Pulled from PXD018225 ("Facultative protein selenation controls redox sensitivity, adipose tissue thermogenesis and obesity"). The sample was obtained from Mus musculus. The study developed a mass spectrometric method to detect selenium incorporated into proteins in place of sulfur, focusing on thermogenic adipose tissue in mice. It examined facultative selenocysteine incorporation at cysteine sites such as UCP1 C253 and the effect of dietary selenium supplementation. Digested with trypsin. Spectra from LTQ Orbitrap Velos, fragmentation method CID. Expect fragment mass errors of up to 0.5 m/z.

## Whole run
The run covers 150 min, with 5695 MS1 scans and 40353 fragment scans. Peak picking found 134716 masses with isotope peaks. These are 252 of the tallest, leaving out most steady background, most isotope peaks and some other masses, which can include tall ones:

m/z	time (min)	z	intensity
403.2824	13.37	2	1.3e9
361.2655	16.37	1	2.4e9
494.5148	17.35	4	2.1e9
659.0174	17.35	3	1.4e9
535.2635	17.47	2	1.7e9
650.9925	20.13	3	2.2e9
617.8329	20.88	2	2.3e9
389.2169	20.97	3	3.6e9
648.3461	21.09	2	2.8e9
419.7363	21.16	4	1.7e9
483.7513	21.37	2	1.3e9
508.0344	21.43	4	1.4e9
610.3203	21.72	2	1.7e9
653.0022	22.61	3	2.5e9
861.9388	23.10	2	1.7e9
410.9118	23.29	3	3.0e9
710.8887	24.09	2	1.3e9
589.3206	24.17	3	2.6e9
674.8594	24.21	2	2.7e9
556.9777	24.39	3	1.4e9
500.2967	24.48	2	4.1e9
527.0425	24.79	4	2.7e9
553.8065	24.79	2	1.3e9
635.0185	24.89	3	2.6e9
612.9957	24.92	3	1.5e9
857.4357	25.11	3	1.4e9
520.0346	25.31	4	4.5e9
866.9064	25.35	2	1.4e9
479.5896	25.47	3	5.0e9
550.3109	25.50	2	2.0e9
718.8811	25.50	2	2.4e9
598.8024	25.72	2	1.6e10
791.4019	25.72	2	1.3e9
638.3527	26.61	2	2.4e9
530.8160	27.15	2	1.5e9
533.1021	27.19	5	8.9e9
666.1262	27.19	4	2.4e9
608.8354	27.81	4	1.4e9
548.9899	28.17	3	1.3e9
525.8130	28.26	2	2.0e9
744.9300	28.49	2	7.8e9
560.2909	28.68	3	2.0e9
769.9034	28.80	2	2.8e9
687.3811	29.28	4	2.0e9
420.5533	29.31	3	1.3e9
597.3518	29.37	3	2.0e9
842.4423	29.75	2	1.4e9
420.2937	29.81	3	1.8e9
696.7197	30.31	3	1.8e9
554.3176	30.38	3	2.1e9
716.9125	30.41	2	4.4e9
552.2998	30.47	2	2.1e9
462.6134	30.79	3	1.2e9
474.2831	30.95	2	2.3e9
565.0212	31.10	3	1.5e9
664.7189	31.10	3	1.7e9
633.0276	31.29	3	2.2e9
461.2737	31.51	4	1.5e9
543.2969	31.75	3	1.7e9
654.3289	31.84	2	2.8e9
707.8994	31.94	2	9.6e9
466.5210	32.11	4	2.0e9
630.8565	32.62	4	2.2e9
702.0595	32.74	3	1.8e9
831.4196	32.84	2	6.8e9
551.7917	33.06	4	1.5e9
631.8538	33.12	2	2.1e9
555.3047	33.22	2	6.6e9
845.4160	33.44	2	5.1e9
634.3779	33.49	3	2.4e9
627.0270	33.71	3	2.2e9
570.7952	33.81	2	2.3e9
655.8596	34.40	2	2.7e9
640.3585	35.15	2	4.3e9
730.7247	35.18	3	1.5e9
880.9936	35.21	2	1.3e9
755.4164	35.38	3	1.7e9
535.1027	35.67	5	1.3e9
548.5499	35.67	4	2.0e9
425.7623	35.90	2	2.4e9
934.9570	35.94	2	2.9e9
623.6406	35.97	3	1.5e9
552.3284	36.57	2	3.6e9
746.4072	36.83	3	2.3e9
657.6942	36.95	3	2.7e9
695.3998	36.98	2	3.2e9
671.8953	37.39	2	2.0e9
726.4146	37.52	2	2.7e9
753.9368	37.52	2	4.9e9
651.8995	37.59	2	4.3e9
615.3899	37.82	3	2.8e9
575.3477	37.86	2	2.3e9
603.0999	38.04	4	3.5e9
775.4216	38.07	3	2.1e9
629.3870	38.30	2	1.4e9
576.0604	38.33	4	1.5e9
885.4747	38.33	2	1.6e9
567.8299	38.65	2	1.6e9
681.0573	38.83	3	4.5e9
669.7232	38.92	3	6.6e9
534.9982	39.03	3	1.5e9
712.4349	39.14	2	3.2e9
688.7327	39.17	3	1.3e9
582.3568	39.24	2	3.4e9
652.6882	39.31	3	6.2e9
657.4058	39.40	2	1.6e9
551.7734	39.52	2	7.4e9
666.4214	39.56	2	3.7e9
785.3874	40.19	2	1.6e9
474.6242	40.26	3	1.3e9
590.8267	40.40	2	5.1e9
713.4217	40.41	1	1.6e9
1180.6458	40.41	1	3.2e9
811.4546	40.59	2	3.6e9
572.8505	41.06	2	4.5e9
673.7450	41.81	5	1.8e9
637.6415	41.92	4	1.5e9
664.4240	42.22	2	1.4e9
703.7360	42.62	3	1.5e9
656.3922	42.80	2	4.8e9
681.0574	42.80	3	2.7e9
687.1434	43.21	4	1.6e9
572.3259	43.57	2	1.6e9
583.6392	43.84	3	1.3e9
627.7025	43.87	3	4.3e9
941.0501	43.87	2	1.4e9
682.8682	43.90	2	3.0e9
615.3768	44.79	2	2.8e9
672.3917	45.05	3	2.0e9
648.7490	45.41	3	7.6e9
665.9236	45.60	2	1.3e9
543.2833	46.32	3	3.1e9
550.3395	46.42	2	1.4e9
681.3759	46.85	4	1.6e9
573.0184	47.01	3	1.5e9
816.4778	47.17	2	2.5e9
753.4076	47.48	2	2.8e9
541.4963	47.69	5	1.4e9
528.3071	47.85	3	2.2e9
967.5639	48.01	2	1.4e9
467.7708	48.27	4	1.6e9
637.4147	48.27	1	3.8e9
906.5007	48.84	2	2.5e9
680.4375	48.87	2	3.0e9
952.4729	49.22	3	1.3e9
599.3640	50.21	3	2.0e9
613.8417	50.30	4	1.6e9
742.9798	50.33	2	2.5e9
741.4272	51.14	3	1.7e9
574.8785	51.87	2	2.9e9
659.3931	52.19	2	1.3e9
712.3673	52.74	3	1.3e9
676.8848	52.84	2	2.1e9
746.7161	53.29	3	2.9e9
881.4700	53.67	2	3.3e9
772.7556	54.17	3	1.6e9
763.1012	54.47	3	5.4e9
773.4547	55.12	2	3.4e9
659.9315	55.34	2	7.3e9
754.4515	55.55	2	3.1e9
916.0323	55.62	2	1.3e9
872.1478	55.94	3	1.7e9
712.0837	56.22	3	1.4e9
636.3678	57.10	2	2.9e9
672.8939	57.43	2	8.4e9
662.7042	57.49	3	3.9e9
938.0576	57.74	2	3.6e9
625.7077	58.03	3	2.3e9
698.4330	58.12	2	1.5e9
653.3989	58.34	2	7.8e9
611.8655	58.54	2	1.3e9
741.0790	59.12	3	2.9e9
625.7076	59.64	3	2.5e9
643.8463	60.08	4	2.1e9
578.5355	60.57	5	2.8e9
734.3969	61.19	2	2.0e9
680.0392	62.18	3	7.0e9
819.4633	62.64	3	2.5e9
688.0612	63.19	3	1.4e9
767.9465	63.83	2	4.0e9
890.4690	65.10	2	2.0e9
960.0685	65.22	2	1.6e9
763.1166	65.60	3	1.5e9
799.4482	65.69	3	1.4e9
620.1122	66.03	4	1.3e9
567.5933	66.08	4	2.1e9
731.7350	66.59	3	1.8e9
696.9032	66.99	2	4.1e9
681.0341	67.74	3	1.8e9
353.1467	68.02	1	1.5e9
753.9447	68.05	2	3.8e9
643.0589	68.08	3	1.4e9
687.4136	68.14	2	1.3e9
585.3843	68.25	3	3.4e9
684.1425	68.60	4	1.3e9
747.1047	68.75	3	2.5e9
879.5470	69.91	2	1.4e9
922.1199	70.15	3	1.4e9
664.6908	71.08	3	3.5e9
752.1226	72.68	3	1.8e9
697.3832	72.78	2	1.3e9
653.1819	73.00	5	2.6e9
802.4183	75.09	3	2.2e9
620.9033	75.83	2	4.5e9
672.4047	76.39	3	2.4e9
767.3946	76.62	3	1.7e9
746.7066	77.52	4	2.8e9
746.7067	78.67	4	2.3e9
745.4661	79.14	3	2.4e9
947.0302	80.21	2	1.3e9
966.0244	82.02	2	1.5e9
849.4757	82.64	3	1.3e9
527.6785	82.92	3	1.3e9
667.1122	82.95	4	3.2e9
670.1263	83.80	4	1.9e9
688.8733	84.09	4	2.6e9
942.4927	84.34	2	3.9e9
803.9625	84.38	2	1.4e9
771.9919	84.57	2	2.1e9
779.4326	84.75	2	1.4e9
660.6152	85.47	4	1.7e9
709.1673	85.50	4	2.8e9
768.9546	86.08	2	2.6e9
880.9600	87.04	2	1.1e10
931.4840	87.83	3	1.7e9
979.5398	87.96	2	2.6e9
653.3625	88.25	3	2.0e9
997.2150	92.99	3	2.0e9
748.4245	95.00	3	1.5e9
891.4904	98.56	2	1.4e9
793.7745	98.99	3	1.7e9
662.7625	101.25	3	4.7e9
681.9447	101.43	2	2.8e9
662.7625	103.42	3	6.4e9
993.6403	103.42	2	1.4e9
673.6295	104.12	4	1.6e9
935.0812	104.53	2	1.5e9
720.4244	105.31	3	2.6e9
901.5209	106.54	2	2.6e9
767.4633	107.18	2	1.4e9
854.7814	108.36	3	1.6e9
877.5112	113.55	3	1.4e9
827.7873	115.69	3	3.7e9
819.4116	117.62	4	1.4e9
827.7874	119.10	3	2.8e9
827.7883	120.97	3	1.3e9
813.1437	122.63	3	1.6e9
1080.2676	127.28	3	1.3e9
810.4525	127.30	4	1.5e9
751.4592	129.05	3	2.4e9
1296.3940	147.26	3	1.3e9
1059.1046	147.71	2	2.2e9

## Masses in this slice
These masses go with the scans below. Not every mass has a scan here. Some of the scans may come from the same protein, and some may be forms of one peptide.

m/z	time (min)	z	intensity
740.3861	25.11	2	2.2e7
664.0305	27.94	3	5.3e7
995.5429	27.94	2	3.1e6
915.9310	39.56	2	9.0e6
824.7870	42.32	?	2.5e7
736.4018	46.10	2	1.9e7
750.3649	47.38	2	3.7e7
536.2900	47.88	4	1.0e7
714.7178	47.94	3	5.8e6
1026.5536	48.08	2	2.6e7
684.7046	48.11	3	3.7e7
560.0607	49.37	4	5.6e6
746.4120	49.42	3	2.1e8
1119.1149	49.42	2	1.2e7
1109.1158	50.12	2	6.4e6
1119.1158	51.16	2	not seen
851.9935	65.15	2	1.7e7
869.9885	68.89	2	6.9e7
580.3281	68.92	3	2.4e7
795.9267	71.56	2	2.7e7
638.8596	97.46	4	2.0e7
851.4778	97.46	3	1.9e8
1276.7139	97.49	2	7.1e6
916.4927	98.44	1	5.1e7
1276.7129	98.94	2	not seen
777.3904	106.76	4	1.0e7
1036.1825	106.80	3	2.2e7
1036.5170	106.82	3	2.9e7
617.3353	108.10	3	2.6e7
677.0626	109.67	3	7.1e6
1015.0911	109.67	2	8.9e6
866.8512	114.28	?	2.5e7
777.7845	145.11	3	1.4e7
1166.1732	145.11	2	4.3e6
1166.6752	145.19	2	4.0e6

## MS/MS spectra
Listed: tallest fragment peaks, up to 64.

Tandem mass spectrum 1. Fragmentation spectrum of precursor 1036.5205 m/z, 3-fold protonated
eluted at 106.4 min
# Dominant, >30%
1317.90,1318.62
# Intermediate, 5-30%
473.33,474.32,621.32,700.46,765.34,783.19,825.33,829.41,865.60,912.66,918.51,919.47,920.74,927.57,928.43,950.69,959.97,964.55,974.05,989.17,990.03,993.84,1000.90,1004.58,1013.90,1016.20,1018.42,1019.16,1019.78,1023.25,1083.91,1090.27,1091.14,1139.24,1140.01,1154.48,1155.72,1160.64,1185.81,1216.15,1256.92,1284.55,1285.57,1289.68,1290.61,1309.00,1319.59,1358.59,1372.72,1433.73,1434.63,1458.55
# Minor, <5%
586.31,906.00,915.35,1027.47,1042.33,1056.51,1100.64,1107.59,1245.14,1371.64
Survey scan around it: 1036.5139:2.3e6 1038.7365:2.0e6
Sequence: [TMT6plex]-DANDNSPVLESSPYEAFIVENLPGGSR picked at isotope +1
Chance of being right: 90%
Source protein: FAT atypical cadherin 1 (Fat1, A0A1L1SQU7)
Identified fragments:
473.33 y5+
474.32 y5+ iso1
586.31 y6+
700.46 y7+
825.33 y15++
829.41 y8+
928.43 y9+
959.97 b16++
1042.33 b8+
1090.27 b18++
1140.01 b19++
1155.72 b9+
1284.55 b10+
1285.57 b10+ iso1
1317.90 b22++
1371.64 b11+
1372.72 y26-H2O++
1458.55 b12+

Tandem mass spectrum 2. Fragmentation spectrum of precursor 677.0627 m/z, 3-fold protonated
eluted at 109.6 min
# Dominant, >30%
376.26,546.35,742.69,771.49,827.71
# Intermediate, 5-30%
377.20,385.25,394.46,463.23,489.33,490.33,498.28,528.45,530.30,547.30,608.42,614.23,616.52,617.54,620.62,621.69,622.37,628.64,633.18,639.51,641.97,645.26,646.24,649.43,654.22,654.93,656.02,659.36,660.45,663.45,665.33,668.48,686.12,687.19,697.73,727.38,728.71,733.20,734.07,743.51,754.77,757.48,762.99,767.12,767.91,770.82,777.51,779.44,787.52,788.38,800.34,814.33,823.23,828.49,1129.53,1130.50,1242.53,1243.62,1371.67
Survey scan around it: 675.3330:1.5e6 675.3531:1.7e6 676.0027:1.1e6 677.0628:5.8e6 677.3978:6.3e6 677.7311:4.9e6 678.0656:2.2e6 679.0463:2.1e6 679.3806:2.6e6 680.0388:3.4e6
Sequence: NNGVLFENQLLQIGLK[TMT6plex]
Chance of being right: 99%
Source protein: AP-2 complex subunit alpha-2 (Ap2a2, P17427)
Identified fragments:
376.26 y1+
377.20 y1+ iso1
385.25 b4+
489.33 y2+
498.28 b5+
546.35 y3+
547.30 y3+ iso1
628.64 y9++
645.26 b6+
659.36 y4+
660.45 y4+ iso1
686.12 b12++
742.69 b13++
770.82 b14++
787.52 y5+
823.23 y12++
827.71 b15++
1129.53 b10+
1242.53 b11+

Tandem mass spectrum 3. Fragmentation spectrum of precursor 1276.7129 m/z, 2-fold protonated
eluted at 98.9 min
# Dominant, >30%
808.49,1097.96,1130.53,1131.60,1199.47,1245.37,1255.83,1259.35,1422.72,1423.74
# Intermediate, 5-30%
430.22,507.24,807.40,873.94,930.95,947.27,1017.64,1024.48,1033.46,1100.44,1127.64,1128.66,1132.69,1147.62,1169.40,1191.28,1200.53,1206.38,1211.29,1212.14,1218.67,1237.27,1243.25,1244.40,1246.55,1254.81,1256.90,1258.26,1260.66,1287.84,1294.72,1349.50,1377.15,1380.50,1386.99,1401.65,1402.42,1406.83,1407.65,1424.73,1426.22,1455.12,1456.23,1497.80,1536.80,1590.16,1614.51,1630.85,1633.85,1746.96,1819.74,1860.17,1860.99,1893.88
Sequence: [TMT6plex]-EATEK[TMT6plex]EFEPLLNWMK[TMT6plex]
Chance of being right: 99%
Source protein: Endoplasmin (Hsp90b1, P08113)
Identified fragments:
430.22 b2+
507.24 y2+
807.40 y4+
947.27 y11++
1017.64 b5+
1033.46 y6+
1097.96 y14++
1130.53 y7+
1259.35 y8+
1406.83 y9+
1407.65 y9+ iso1
1422.72 b8+
1423.74 b8+ iso1

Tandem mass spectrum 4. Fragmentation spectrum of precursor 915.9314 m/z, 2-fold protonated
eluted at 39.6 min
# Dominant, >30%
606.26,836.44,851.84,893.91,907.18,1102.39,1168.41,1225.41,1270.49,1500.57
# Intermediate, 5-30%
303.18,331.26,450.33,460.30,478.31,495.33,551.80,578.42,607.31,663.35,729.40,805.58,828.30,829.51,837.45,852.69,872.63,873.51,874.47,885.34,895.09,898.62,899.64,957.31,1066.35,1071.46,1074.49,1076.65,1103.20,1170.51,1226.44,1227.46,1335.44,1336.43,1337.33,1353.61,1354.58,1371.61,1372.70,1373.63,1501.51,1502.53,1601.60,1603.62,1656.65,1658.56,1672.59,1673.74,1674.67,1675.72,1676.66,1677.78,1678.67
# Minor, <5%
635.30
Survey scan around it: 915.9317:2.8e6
Sequence: [TMT6plex]-TFQGPNC[Nethylmaleimide]PATC[Nethylmaleimide]GR
Chance of being right: 99%
Source protein: Angio-associated migratory cell protein (Aamp, J3QN89)
Identified fragments:
303.18 a1+
331.26 b1+
450.33 a2+
460.30 b2-H2O+ or y3+
478.31 b2+
578.42 a3+
606.26 b3+
607.31 b3+ iso1
635.30 a4+
663.35 b4+
729.40 y6+
874.47 b6+
907.18 prec-H2O++
957.31 y7+
1071.46 y8+
1074.49 a7+
1102.39 b7+
1103.20 b7+ iso1
1168.41 y9+
1225.41 y10+
1226.44 y10+ iso1
1270.49 b9+
1335.44 y11-H2O+
1336.43 y11-NH3+
1337.33 y11-NH3+ iso1
1353.61 y11+ or b10-H2O+
1371.61 b10+
1372.70 b10+ iso1
1500.57 y12+
1501.51 y12+ iso1
1656.65 b12+

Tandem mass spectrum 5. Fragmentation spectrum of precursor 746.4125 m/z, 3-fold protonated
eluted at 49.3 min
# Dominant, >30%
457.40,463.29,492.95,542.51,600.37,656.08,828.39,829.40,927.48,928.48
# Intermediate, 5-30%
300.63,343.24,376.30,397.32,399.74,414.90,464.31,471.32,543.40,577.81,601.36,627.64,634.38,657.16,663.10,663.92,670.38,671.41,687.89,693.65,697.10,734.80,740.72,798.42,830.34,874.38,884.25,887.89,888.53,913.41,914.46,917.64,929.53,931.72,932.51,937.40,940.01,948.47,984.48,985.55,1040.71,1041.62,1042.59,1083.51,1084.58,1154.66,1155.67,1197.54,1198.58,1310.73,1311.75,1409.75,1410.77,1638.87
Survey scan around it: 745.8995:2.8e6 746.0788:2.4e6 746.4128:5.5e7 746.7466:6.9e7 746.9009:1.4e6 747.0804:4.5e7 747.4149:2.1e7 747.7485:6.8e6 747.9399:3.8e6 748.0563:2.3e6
Sequence: [TMT6plex]-LQAQQDAVNIVC[Nethylmaleimide]HSK[TMT6plex]
Chance of being right: 99%
Source protein: 26S proteasome non-ATPase regulatory subunit 4 (Psmd4, O35226)
Identified fragments:
300.63 y3++
343.24 b1+
376.30 y1+
399.74 b5++
414.90 y4++
457.40 b6++
463.29 y2+
471.32 b2+
492.95 b7++
542.51 b8++
577.81 y7++
600.37 y3+
601.36 y3+ iso1
627.64 y8++
656.08 b10++
663.10 y9++
670.38 b4+
740.72 prec-H2O+++
798.42 b5+
828.39 y4+
829.40 y4+ iso1
884.25 y13++
887.89 b13++
913.41 b6+
914.46 b6+ iso1
927.48 y5+
928.48 y5+ iso1
931.72 b14++
948.47 y14++
984.48 b7+
985.55 b7+ iso1
1083.51 b8+
1084.58 b8+ iso1
1154.66 y7+
1155.67 y7+ iso1
1197.54 b9+
1310.73 b10+
1311.75 b10+ iso1
1409.75 b11+
1410.77 b11+ iso1

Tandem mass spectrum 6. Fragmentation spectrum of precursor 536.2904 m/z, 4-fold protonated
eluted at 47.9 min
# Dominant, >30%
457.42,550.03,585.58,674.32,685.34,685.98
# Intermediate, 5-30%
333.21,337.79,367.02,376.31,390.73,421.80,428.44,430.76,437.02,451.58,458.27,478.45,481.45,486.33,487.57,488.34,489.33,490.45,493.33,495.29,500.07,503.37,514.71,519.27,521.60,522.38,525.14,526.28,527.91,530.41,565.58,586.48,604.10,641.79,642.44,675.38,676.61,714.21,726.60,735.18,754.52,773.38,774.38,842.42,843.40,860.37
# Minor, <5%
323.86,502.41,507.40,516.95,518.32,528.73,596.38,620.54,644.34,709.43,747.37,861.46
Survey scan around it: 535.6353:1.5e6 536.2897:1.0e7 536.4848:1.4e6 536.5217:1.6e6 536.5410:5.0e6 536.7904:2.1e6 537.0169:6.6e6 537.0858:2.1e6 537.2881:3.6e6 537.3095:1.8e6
Sequence: [TMT6plex]-EEWVSLAHRPFLDASR
Chance of being right: 99%
Source protein: Alpha-1,2-mannosyltransferase ALG9 (Alg9, Q8VDI9)
Identified fragments:
333.21 y3+
390.73 y10+++
428.44 y11+++
457.42 y12+++
488.34 b2+
489.33 b2+ iso1
490.45 y13+++
550.03 y9++
585.58 y10++
641.79 y11++
674.32 b3+
675.38 b3+ iso1
685.34 y12++
773.38 b4+
774.38 b4+ iso1
842.42 b5-H2O+
843.40 b5-H2O+ iso1
860.37 b5+
861.46 b5+ iso1

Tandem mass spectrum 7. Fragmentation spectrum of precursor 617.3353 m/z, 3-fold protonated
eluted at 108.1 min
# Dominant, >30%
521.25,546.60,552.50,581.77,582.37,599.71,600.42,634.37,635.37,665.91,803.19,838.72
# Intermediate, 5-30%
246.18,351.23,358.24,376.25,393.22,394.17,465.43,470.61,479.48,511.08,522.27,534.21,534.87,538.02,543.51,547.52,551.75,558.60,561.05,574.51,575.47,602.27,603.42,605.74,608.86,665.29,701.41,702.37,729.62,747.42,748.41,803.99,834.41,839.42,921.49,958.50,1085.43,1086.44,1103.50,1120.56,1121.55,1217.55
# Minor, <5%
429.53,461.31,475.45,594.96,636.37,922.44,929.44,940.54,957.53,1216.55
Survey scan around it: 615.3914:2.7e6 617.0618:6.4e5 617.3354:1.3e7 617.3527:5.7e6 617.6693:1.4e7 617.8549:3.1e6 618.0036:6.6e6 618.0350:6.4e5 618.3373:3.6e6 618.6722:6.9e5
Sequence: [TMT6plex]-QPFVC[Nethylmaleimide]SSLLQFAR
Chance of being right: 99%
Source protein: ATP-dependent RNA helicase SUPV3L1, mitochondrial (Supv3l1, Q80YD1)
Identified fragments:
246.18 y2+
358.24 b1+
376.25 y3-NH3+
393.22 y3+
394.17 y3+ iso1
461.31 y8++
465.43 b5++
521.25 y4+
522.27 y4+ iso1
543.51 b7-H2O++
552.50 b7++
575.47 y9++
599.71 b8-H2O++
602.27 b3+
608.86 b8++
634.37 y5+
635.37 y5+ iso1
665.29 b9++
701.41 b4+
729.62 b10++
747.42 y6+
748.41 y6+ iso1
803.19 b11++
834.41 y7+
838.72 b12++
921.49 y8+
922.44 y8+ iso1
929.44 b5+
1085.43 b7-H2O+
1103.50 b7+
1216.55 b8+

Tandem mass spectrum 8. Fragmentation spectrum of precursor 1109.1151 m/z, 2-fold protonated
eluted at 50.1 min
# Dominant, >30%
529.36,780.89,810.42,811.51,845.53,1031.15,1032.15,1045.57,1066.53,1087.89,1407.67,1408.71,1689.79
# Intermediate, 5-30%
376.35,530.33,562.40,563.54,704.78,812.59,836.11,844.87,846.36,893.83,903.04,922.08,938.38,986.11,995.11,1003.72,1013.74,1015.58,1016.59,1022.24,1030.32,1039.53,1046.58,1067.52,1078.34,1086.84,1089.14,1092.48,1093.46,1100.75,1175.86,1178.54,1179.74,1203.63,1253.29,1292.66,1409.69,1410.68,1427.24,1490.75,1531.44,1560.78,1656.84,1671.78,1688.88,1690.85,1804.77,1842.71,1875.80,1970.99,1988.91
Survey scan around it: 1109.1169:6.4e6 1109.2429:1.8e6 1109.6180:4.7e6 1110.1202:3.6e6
Sequence: [TMT6plex]-IADEK[TMT6plex]YNDTFWK[TMT6plex]
Chance of being right: 99%
Source protein: Endoplasmin (Hsp90b1, P08113)
Identified fragments:
376.35 y1+
529.36 b3+
530.33 b3+ iso1
562.40 y2+
780.89 y8++
810.42 y4+
811.51 y4+ iso1
836.11 y9-H2O++
844.87 y9++
938.38 y11++
1015.58 b5+
1016.59 b5+ iso1
1039.53 y6+
1178.54 b6+
1292.66 b7+
1407.67 b8+
1490.75 b9-H2O+
1671.78 y9-NH3+
1688.88 y9+

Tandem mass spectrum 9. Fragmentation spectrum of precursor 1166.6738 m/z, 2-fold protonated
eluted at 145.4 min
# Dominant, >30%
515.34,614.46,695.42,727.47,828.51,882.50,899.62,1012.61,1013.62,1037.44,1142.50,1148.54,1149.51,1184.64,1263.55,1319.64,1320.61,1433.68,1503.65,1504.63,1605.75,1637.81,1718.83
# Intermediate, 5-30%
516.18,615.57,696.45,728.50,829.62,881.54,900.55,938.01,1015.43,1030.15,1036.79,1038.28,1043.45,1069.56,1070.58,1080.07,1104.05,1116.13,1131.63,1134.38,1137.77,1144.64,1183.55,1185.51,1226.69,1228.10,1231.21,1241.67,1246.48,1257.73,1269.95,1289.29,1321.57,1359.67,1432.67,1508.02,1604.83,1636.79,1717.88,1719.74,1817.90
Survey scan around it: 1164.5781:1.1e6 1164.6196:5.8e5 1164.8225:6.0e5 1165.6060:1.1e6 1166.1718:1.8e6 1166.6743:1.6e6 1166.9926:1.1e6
Sequence: [TMT6plex]-TLAVITAIGNPLNEPLFYR picked at isotope +1
Chance of being right: 90%
Other contenders: [TMT6plex]-TLAVITAIGN[Deamidated]PLNEPLFYR, 5%
The 1 Da shift has two readings: isotope or deamidation.
Source protein: FAT atypical cadherin 1 (Fat1, A0A1L1SQU7)
Identified fragments for the leading candidate:
515.34 b3+
516.18 b3+ iso1
614.46 b4+
615.57 b4+ iso1
695.42 y5+
727.47 b5+
728.50 b5+ iso1
828.51 b6+
829.62 b6+ iso1
881.54 b7-H2O+
899.62 b7+
900.55 b7+ iso1
1012.61 b8+
1069.56 b9+
1131.63 y9-NH3+
1148.54 y9+
1183.55 b10+
1319.64 y11+
1432.67 y12+
1503.65 y13+
1504.63 y13+ iso1
1508.02 b13+
1604.83 y14+
1636.79 b14+
1717.88 y15+

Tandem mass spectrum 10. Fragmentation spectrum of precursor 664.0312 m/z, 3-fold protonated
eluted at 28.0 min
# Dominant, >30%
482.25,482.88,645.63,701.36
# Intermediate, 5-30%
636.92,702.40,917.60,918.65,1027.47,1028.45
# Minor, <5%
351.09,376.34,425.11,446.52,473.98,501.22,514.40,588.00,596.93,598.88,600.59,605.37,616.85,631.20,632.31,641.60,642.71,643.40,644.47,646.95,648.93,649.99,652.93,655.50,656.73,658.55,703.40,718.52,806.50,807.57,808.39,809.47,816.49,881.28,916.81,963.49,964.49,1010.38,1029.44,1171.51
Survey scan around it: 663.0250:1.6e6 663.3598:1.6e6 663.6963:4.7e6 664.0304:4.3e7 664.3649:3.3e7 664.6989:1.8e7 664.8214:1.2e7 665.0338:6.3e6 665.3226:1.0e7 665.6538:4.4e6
Sequence: [TMT6plex]-K[TMT6plex]FNDPNDPC[Nethylmaleimide]K[TMT6plex]
Chance of being right: 99%
Source protein: ATP-dependent RNA helicase SUPV3L1, mitochondrial (Supv3l1, Q80YD1)
Identified fragments:
376.34 y1+
482.25 b4++
645.63 b7++
701.36 y3+
816.49 y4+
963.49 b4+
964.49 b4+ iso1
1027.47 y6+
1028.45 y6+ iso1

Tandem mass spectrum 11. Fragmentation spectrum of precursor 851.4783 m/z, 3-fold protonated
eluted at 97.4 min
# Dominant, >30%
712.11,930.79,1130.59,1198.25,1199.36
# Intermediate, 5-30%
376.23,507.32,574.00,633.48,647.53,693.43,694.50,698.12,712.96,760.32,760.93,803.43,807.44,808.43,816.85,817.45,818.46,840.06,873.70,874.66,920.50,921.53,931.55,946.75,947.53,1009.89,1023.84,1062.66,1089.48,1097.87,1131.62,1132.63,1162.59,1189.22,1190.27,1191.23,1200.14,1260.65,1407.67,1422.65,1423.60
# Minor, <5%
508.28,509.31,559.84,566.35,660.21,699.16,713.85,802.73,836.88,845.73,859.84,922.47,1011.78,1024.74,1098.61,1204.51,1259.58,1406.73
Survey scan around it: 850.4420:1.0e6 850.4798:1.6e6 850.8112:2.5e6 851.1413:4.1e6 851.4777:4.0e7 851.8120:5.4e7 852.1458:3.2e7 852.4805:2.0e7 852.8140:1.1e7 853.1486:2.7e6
The same neutral mass as scan 3, at another charge, but 2 min earlier. The peaks in common include that scan's b8+, y2+, y4+, y7+, y8+, y9+, y11++ and y14++.
Sequence: [TMT6plex]-EATEK[TMT6plex]EFEPLLNWMK[TMT6plex]
Chance of being right: 99%
Source protein: Endoplasmin (Hsp90b1, P08113)
Identified fragments:
376.23 y1+
507.32 y2+
508.28 y2+ iso1
574.00 b6++
647.53 b7++
660.21 b4+
693.43 y3+
694.50 y3+ iso1
712.11 b8++
807.44 y4+
808.43 y4+ iso1
816.85 b10++
873.70 b11++
920.50 y5+
921.53 y5+ iso1
930.79 b12++
947.53 y11++
1011.78 y12++
1023.84 b13++
1097.87 y14++
1130.59 y7+
1131.62 y7+ iso1
1259.58 y8+
1406.73 y9+
1422.65 b8+
1423.60 b8+ iso1

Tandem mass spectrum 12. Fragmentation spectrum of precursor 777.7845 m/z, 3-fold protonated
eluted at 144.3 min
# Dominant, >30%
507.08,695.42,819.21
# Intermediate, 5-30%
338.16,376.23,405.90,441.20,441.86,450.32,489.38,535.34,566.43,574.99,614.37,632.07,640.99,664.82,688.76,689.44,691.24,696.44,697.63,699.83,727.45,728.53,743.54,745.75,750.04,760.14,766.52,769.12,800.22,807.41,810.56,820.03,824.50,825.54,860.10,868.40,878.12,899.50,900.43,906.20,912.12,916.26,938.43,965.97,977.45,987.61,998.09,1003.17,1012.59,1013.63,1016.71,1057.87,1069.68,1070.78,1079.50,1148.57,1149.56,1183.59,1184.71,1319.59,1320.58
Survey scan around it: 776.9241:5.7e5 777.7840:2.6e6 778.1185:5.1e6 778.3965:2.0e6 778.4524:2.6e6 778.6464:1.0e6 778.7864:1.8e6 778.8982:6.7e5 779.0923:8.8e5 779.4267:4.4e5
Sequence: [TMT6plex]-TLAVITAIGNPLNEPLFYR
Chance of being right: 99%
Source protein: FAT atypical cadherin 1 (Fat1, A0A1L1SQU7)
Identified fragments:
338.16 y2+
507.08 b8++
535.34 b9++
574.99 y9++
614.37 b4+
632.07 y10++ or b11-H2O++
640.99 b11++
695.42 y5+
727.45 b5+
743.54 y13-H2O++
807.41 y6-NH3+
819.21 b14++
824.50 y6+
825.54 y6+ iso1
899.50 b7+
900.43 b7+ iso1
938.43 y7+
1012.59 b8+
1013.63 b8+ iso1
1069.68 b9+
1148.57 y9+
1183.59 b10+
1184.71 b10+ iso1
1319.59 y11+
1320.58 y11+ iso1

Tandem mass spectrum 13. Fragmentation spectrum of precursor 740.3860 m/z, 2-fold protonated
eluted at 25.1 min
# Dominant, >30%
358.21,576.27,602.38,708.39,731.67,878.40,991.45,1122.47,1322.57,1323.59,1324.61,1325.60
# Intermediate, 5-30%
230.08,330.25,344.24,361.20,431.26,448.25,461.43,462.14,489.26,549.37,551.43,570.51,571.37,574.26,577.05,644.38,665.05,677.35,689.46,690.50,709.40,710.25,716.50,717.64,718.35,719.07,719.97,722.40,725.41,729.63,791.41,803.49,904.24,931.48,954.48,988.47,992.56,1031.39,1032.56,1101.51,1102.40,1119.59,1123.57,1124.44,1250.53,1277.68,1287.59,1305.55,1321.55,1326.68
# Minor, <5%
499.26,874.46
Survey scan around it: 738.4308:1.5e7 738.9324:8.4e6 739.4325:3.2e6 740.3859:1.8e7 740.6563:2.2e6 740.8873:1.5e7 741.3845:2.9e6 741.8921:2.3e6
Sequence: [TMT6plex]-QMLSNQTSWR
Chance of being right: 99%
Source protein: Vesicle transport protein SEC20 (Bnip1, Q6QD59)
Identified fragments:
330.25 a1+
344.24 y2-NH3+
358.21 b1+
361.20 y2+
448.25 y3+
489.26 b2+
549.37 y4+
574.26 a3+
602.38 b3+
677.35 y5+
689.46 b4+
690.50 b4+ iso1
731.67 prec-H2O++
791.41 y6+
803.49 b5+
878.40 y7+
931.48 b6+
991.45 y8+
992.56 y8+ iso1
1032.56 b7+
1101.51 b8-H2O+
1102.40 b8-H2O+ iso1
1119.59 b8+
1122.47 y9+
1123.57 y9+ iso1
1277.68 a9+
1287.59 b9-H2O+
1305.55 b9+

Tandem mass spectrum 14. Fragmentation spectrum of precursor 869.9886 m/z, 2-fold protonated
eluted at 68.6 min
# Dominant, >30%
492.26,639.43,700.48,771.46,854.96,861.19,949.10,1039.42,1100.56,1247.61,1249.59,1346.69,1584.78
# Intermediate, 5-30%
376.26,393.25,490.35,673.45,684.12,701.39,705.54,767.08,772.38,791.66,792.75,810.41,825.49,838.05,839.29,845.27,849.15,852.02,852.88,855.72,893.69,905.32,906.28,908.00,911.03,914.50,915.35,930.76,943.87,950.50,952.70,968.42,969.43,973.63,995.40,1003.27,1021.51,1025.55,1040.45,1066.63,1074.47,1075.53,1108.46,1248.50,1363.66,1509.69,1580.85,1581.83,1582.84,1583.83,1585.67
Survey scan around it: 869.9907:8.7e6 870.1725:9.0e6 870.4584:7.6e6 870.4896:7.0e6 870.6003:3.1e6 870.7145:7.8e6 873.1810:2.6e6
Sequence: [TMT6plex]-YVFC[Nethylmaleimide]TAPINK[TMT6plex]
Chance of being right: 99%
Source protein: ATP-dependent RNA helicase SUPV3L1, mitochondrial (Supv3l1, Q80YD1)
Identified fragments:
376.26 y1+
393.25 b1+
490.35 y2+
492.26 b2+
639.43 b3+
700.48 y4+
701.39 y4+ iso1
771.46 y5+
772.38 y5+ iso1
861.19 prec-H2O++
950.50 b5-H2O+
968.42 b5+
969.43 b5+ iso1
1021.51 b6-H2O+
1039.42 b6+
1040.45 b6+ iso1
1100.56 y7+
1247.61 y8+
1248.50 y8+ iso1
1249.59 b8+
1346.69 y9+
1363.66 b9+

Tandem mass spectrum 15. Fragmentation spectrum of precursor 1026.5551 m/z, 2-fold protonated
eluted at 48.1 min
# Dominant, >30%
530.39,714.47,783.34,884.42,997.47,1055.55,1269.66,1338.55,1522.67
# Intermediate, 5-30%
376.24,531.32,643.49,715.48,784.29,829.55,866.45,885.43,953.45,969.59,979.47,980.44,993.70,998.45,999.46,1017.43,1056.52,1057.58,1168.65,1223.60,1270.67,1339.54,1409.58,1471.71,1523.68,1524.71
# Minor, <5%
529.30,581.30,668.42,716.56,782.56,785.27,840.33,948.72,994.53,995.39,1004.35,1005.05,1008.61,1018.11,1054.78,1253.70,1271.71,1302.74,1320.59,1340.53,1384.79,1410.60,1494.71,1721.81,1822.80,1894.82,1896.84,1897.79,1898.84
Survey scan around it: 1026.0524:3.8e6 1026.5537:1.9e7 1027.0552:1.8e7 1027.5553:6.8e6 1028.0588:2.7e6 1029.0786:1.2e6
Sequence: [TMT6plex]-TSYSDTIPEDALPGK[TMT6plex]
Chance of being right: 99%
Source protein: FAT atypical cadherin 1 (Fat1, A0A1L1SQU7)
Identified fragments:
376.24 y1+
530.39 y3+
531.32 y3+ iso1
581.30 b3+
643.49 y4+
668.42 b4+
714.47 y5+
715.48 y5+ iso1
783.34 b5+
784.29 b5+ iso1
829.55 y6+
866.45 b6-H2O+
884.42 b6+
885.43 b6+ iso1
979.47 b7-H2O+
980.44 b7-H2O+ iso1
997.47 b7+
998.45 b7+ iso1
1017.43 prec-H2O++
1055.55 y8+
1056.52 y8+ iso1
1168.65 y9+
1223.60 b9+
1269.66 y10+
1270.67 y10+ iso1
1320.59 b10-H2O+
1338.55 b10+
1339.54 b10+ iso1
1384.79 y11+
1409.58 b11+
1410.60 b11+ iso1
1471.71 y12+
1494.71 a12+
1522.67 b12+
1523.68 b12+ iso1
1721.81 y14+

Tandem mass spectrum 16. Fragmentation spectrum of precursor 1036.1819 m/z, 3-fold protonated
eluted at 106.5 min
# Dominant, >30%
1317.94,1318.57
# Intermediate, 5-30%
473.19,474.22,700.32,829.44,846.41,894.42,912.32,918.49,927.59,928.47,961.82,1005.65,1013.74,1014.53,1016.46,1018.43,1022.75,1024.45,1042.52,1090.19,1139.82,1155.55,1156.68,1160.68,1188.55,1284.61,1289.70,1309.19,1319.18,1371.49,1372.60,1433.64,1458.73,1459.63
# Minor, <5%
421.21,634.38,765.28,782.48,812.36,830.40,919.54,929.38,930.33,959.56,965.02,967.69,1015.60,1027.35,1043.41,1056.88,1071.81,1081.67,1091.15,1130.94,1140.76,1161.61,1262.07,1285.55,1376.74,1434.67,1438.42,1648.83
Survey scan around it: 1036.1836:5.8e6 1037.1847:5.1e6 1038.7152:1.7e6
Sequence: [TMT6plex]-DANDNSPVLESSPYEAFIVENLPGGSR
Chance of being right: 90%
Source protein: FAT atypical cadherin 1 (Fat1, A0A1L1SQU7)
Identified fragments:
473.19 y5+
474.22 y5+ iso1
700.32 y7+
812.36 y8-NH3+
829.44 y8+
830.40 y8+ iso1
846.41 b6+
912.32 y17++
928.47 y9+
929.38 y9+ iso1
1042.52 b8+
1043.41 b8+ iso1
1090.19 b18++
1139.82 b19++
1155.55 b9+
1156.68 b9+ iso1
1188.55 y11+
1284.61 b10+
1285.55 b10+ iso1
1317.94 b22++
1458.73 b12+
1648.83 y15+

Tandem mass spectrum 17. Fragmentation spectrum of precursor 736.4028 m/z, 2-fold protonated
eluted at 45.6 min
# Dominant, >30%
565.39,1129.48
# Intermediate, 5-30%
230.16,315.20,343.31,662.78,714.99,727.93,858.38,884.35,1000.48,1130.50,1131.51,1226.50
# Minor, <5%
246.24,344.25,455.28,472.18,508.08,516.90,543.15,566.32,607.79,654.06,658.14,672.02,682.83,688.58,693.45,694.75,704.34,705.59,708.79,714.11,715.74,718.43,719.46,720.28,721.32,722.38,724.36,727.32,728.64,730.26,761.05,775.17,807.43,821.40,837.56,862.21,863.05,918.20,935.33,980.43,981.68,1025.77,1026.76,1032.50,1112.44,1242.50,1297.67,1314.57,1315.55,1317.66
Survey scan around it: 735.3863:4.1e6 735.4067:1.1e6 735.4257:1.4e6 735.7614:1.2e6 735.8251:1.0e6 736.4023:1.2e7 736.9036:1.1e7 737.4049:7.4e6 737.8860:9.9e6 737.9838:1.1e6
Sequence: [TMT6plex]-IPPNWYPEAR
Chance of being right: 99%
Source protein: ATP-dependent RNA helicase SUPV3L1, mitochondrial (Supv3l1, Q80YD1)
Identified fragments:
246.24 y2+
315.20 a1+
343.31 b1+
472.18 y4+
516.90 y8++
565.39 y9++
727.32 prec-H2O++
821.40 y6+
1000.48 b6+
1032.50 y8+
1129.48 y9+
1130.50 y9+ iso1
1226.50 b8+
1297.67 b9+

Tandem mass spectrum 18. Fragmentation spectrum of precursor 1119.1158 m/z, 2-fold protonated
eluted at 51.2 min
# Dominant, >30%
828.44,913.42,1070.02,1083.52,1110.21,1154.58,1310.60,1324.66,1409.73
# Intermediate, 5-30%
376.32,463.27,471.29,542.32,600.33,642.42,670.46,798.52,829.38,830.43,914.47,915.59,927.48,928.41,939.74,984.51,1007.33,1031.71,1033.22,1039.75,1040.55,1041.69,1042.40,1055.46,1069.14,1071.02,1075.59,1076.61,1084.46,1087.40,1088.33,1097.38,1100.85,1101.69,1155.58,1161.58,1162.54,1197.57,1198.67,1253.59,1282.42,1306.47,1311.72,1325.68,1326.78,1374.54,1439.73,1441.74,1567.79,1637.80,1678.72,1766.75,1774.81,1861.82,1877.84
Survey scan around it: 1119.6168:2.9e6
Same neutral mass as scan 5, in a different charge state, but 2 min later. Shared peaks include scan 5's b10+, b11+, y1+, y2+, y3+, y4+, y5+ and y7+.
Sequence: [TMT6plex]-LQAQQDAVNIVC[Nethylmaleimide]HSK[TMT6plex]
Chance of being right: 99%
Source protein: 26S proteasome non-ATPase regulatory subunit 4 (Psmd4, O35226)
Identified fragments:
376.32 y1+
463.27 y2+
471.29 b2+
542.32 b3+
600.33 y3+
642.42 a4+
670.46 b4+
798.52 b5+
828.44 y4+
829.38 y4+ iso1
913.42 b6+
914.47 b6+ iso1
927.48 y5+
928.41 y5+ iso1
984.51 b7+
1040.55 y6+
1055.46 a8+
1083.52 b8+
1084.46 b8+ iso1
1110.21 prec-H2O++
1154.58 y7+
1155.58 y7+ iso1
1197.57 b9+
1198.67 b9+ iso1
1253.59 y8+
1310.60 b10+
1311.72 b10+ iso1
1324.66 y9+
1325.68 y9+ iso1
1409.73 b11+
1439.73 y10+
1567.79 y11+
1637.80 b12+
1678.72 y12-NH3+
1766.75 y13+
1774.81 b13+
1861.82 b14+
1877.84 y14-NH3+

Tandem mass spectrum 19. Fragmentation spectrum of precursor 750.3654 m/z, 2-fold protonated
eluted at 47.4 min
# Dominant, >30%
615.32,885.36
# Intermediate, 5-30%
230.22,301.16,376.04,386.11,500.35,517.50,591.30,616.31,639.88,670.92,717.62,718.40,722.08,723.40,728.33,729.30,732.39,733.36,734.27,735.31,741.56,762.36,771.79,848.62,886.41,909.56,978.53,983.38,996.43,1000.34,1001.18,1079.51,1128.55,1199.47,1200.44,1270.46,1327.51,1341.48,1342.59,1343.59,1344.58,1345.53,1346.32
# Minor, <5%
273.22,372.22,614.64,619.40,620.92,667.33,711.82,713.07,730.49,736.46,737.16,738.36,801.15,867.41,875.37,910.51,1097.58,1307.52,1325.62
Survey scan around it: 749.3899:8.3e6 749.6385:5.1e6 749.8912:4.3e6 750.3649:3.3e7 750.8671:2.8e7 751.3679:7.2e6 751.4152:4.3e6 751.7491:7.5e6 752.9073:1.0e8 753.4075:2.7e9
Sequence: [TMT6plex]-AAQDFFSTC[Nethylmaleimide]R
Chance of being right: 99%
Source protein: Uroporphyrinogen decarboxylase (Urod, P70697)
Identified fragments:
273.22 a1+
301.16 b1+
372.22 b2+
386.11 y2-NH3+
500.35 b3+
591.30 y4+
615.32 b4+
616.31 b4+ iso1
738.36 y5+
741.56 prec-H2O++
762.36 b5+
867.41 y6-H2O+
885.36 y6+
886.41 y6+ iso1
909.56 b6+
910.51 b6+ iso1
978.53 b7-H2O+
983.38 y7-NH3+
996.43 b7+
1000.34 y7+
1001.18 y7+ iso1
1079.51 b8-H2O+
1097.58 b8+
1128.55 y8+
1199.47 y9+
1200.44 y9+ iso1
1307.52 b9-H2O+
1325.62 b9+

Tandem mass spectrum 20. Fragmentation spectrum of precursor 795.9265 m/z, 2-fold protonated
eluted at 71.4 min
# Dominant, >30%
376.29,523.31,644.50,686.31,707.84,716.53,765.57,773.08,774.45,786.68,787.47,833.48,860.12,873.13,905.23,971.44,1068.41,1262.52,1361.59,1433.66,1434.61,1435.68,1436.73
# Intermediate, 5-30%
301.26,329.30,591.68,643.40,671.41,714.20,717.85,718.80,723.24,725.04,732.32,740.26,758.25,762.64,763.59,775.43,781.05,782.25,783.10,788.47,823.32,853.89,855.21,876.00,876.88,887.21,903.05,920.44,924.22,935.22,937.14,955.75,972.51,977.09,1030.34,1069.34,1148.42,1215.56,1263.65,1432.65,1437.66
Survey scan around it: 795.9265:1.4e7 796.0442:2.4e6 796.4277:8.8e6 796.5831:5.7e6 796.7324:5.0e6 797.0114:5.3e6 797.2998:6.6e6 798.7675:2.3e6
Sequence: [TMT6plex]-VNC[Nethylmaleimide]SFYFK[TMT6plex]
Chance of being right: 99%
Source protein: Splicing factor U2AF 35 kDa subunit (U2af1, Q9D883) (or a close relative)
Identified fragments:
301.26 a1+
329.30 b1+
376.29 y1+
523.31 y2+
643.40 a3+
671.41 b3+
686.31 y3+
740.26 b4-H2O+
758.25 b4+
786.68 prec-H2O++
833.48 y4+
920.44 y5+
1068.41 b6+
1069.34 b6+ iso1
1148.42 y6+
1215.56 b7+
1262.52 y7+
1263.65 y7+ iso1

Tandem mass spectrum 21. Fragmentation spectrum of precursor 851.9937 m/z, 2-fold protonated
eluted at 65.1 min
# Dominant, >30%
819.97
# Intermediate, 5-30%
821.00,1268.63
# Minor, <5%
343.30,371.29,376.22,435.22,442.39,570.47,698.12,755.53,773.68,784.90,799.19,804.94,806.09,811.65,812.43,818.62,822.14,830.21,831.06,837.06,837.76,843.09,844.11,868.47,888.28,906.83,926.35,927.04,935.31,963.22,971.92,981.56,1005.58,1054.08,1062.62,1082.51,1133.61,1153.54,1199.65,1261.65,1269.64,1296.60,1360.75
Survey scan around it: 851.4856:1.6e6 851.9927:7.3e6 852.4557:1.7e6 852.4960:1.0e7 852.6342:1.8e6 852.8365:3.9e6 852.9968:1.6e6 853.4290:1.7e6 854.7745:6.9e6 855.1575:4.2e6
Sequence: [TMT6plex]-LVQQGLLTADM[Oxidation]LR
Chance of being right: 90%
Source protein: ATP-dependent RNA helicase SUPV3L1, mitochondrial (Supv3l1, Q80YD1)
Identified fragments:
843.09 prec-H2O++
868.47 b6+
981.56 b7+
1268.63 b10+
1269.64 b10+ iso1

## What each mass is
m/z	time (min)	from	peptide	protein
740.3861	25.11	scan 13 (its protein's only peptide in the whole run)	[TMT6plex]-QMLSNQTSWR	Bnip1 (rests on one peptide)
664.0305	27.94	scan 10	[TMT6plex]-K[TMT6plex]FNDPNDPC[Nethylmaleimide]K[TMT6plex]	Supv3l1
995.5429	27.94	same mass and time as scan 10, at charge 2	[TMT6plex]-K[TMT6plex]FNDPNDPC[Nethylmaleimide]K[TMT6plex]	Supv3l1
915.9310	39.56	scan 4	[TMT6plex]-TFQGPNC[Nethylmaleimide]PATC[Nethylmaleimide]GR	Aamp
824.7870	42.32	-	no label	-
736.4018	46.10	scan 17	[TMT6plex]-IPPNWYPEAR	Supv3l1
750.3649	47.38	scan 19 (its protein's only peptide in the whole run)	[TMT6plex]-AAQDFFSTC[Nethylmaleimide]R	Urod (rests on one peptide)
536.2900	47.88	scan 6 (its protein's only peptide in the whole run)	[TMT6plex]-EEWVSLAHRPFLDASR	Alg9 (rests on one peptide)
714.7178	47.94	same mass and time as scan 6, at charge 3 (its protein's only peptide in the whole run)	[TMT6plex]-EEWVSLAHRPFLDASR	Alg9 (rests on one peptide)
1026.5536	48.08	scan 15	[TMT6plex]-TSYSDTIPEDALPGK[TMT6plex]	Fat1
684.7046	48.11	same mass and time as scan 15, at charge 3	[TMT6plex]-TSYSDTIPEDALPGK[TMT6plex]	Fat1
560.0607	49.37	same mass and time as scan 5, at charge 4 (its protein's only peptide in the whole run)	[TMT6plex]-LQAQQDAVNIVC[Nethylmaleimide]HSK[TMT6plex]	Psmd4 (rests on one peptide)
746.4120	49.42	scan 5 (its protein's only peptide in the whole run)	[TMT6plex]-LQAQQDAVNIVC[Nethylmaleimide]HSK[TMT6plex]	Psmd4 (rests on one peptide)
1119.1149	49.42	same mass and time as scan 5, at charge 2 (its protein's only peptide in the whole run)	[TMT6plex]-LQAQQDAVNIVC[Nethylmaleimide]HSK[TMT6plex]	Psmd4 (rests on one peptide)
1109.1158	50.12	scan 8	[TMT6plex]-IADEK[TMT6plex]YNDTFWK[TMT6plex]	Hsp90b1
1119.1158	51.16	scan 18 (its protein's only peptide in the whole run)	[TMT6plex]-LQAQQDAVNIVC[Nethylmaleimide]HSK[TMT6plex]	Psmd4 (rests on one peptide)
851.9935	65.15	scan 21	[TMT6plex]-LVQQGLLTADM[Oxidation]LR	Supv3l1
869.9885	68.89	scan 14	[TMT6plex]-YVFC[Nethylmaleimide]TAPINK[TMT6plex]	Supv3l1
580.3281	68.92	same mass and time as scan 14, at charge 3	[TMT6plex]-YVFC[Nethylmaleimide]TAPINK[TMT6plex]	Supv3l1
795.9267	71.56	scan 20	[TMT6plex]-VNC[Nethylmaleimide]SFYFK[TMT6plex]	U2af1 (or a close relative)
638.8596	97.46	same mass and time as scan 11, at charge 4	[TMT6plex]-EATEK[TMT6plex]EFEPLLNWMK[TMT6plex]	Hsp90b1
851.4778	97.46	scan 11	[TMT6plex]-EATEK[TMT6plex]EFEPLLNWMK[TMT6plex]	Hsp90b1
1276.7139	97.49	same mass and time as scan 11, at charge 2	[TMT6plex]-EATEK[TMT6plex]EFEPLLNWMK[TMT6plex]	Hsp90b1
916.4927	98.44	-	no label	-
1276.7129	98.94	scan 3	[TMT6plex]-EATEK[TMT6plex]EFEPLLNWMK[TMT6plex]	Hsp90b1
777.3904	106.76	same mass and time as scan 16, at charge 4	[TMT6plex]-DANDNSPVLESSPYEAFIVENLPGGSR	Fat1
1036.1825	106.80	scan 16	[TMT6plex]-DANDNSPVLESSPYEAFIVENLPGGSR	Fat1
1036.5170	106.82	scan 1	[TMT6plex]-DANDNSPVLESSPYEAFIVENLPGGSR picked at isotope +1	Fat1
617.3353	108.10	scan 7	[TMT6plex]-QPFVC[Nethylmaleimide]SSLLQFAR	Supv3l1
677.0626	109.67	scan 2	NNGVLFENQLLQIGLK[TMT6plex]	Ap2a2
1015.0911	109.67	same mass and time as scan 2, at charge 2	NNGVLFENQLLQIGLK[TMT6plex]	Ap2a2
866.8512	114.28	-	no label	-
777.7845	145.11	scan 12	[TMT6plex]-TLAVITAIGNPLNEPLFYR	Fat1
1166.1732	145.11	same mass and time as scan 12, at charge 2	[TMT6plex]-TLAVITAIGNPLNEPLFYR	Fat1
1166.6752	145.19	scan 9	[TMT6plex]-TLAVITAIGNPLNEPLFYR picked at isotope +1	Fat1

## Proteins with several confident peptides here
- Scans 1, 9, 12, 15 and 16: 3 peptides of FAT atypical cadherin 1 (Fat1, A0A1L1SQU7). These scans cover residues 2022-2040, 2826-2852 and 3051-3065 of its 4645 residues.
- Scans 3, 8 and 11: 2 peptides of Endoplasmin (Hsp90b1, P08113). These scans cover residues 475-486 and 609-623 of its 802 residues.
- Scans 7, 10, 14, 17 and 21: 5 peptides of ATP-dependent RNA helicase SUPV3L1, mitochondrial (Supv3l1, Q80YD1). These scans cover residues 187-196, 410-419, 572-581, 583-595 and 737-749 of its 779 residues.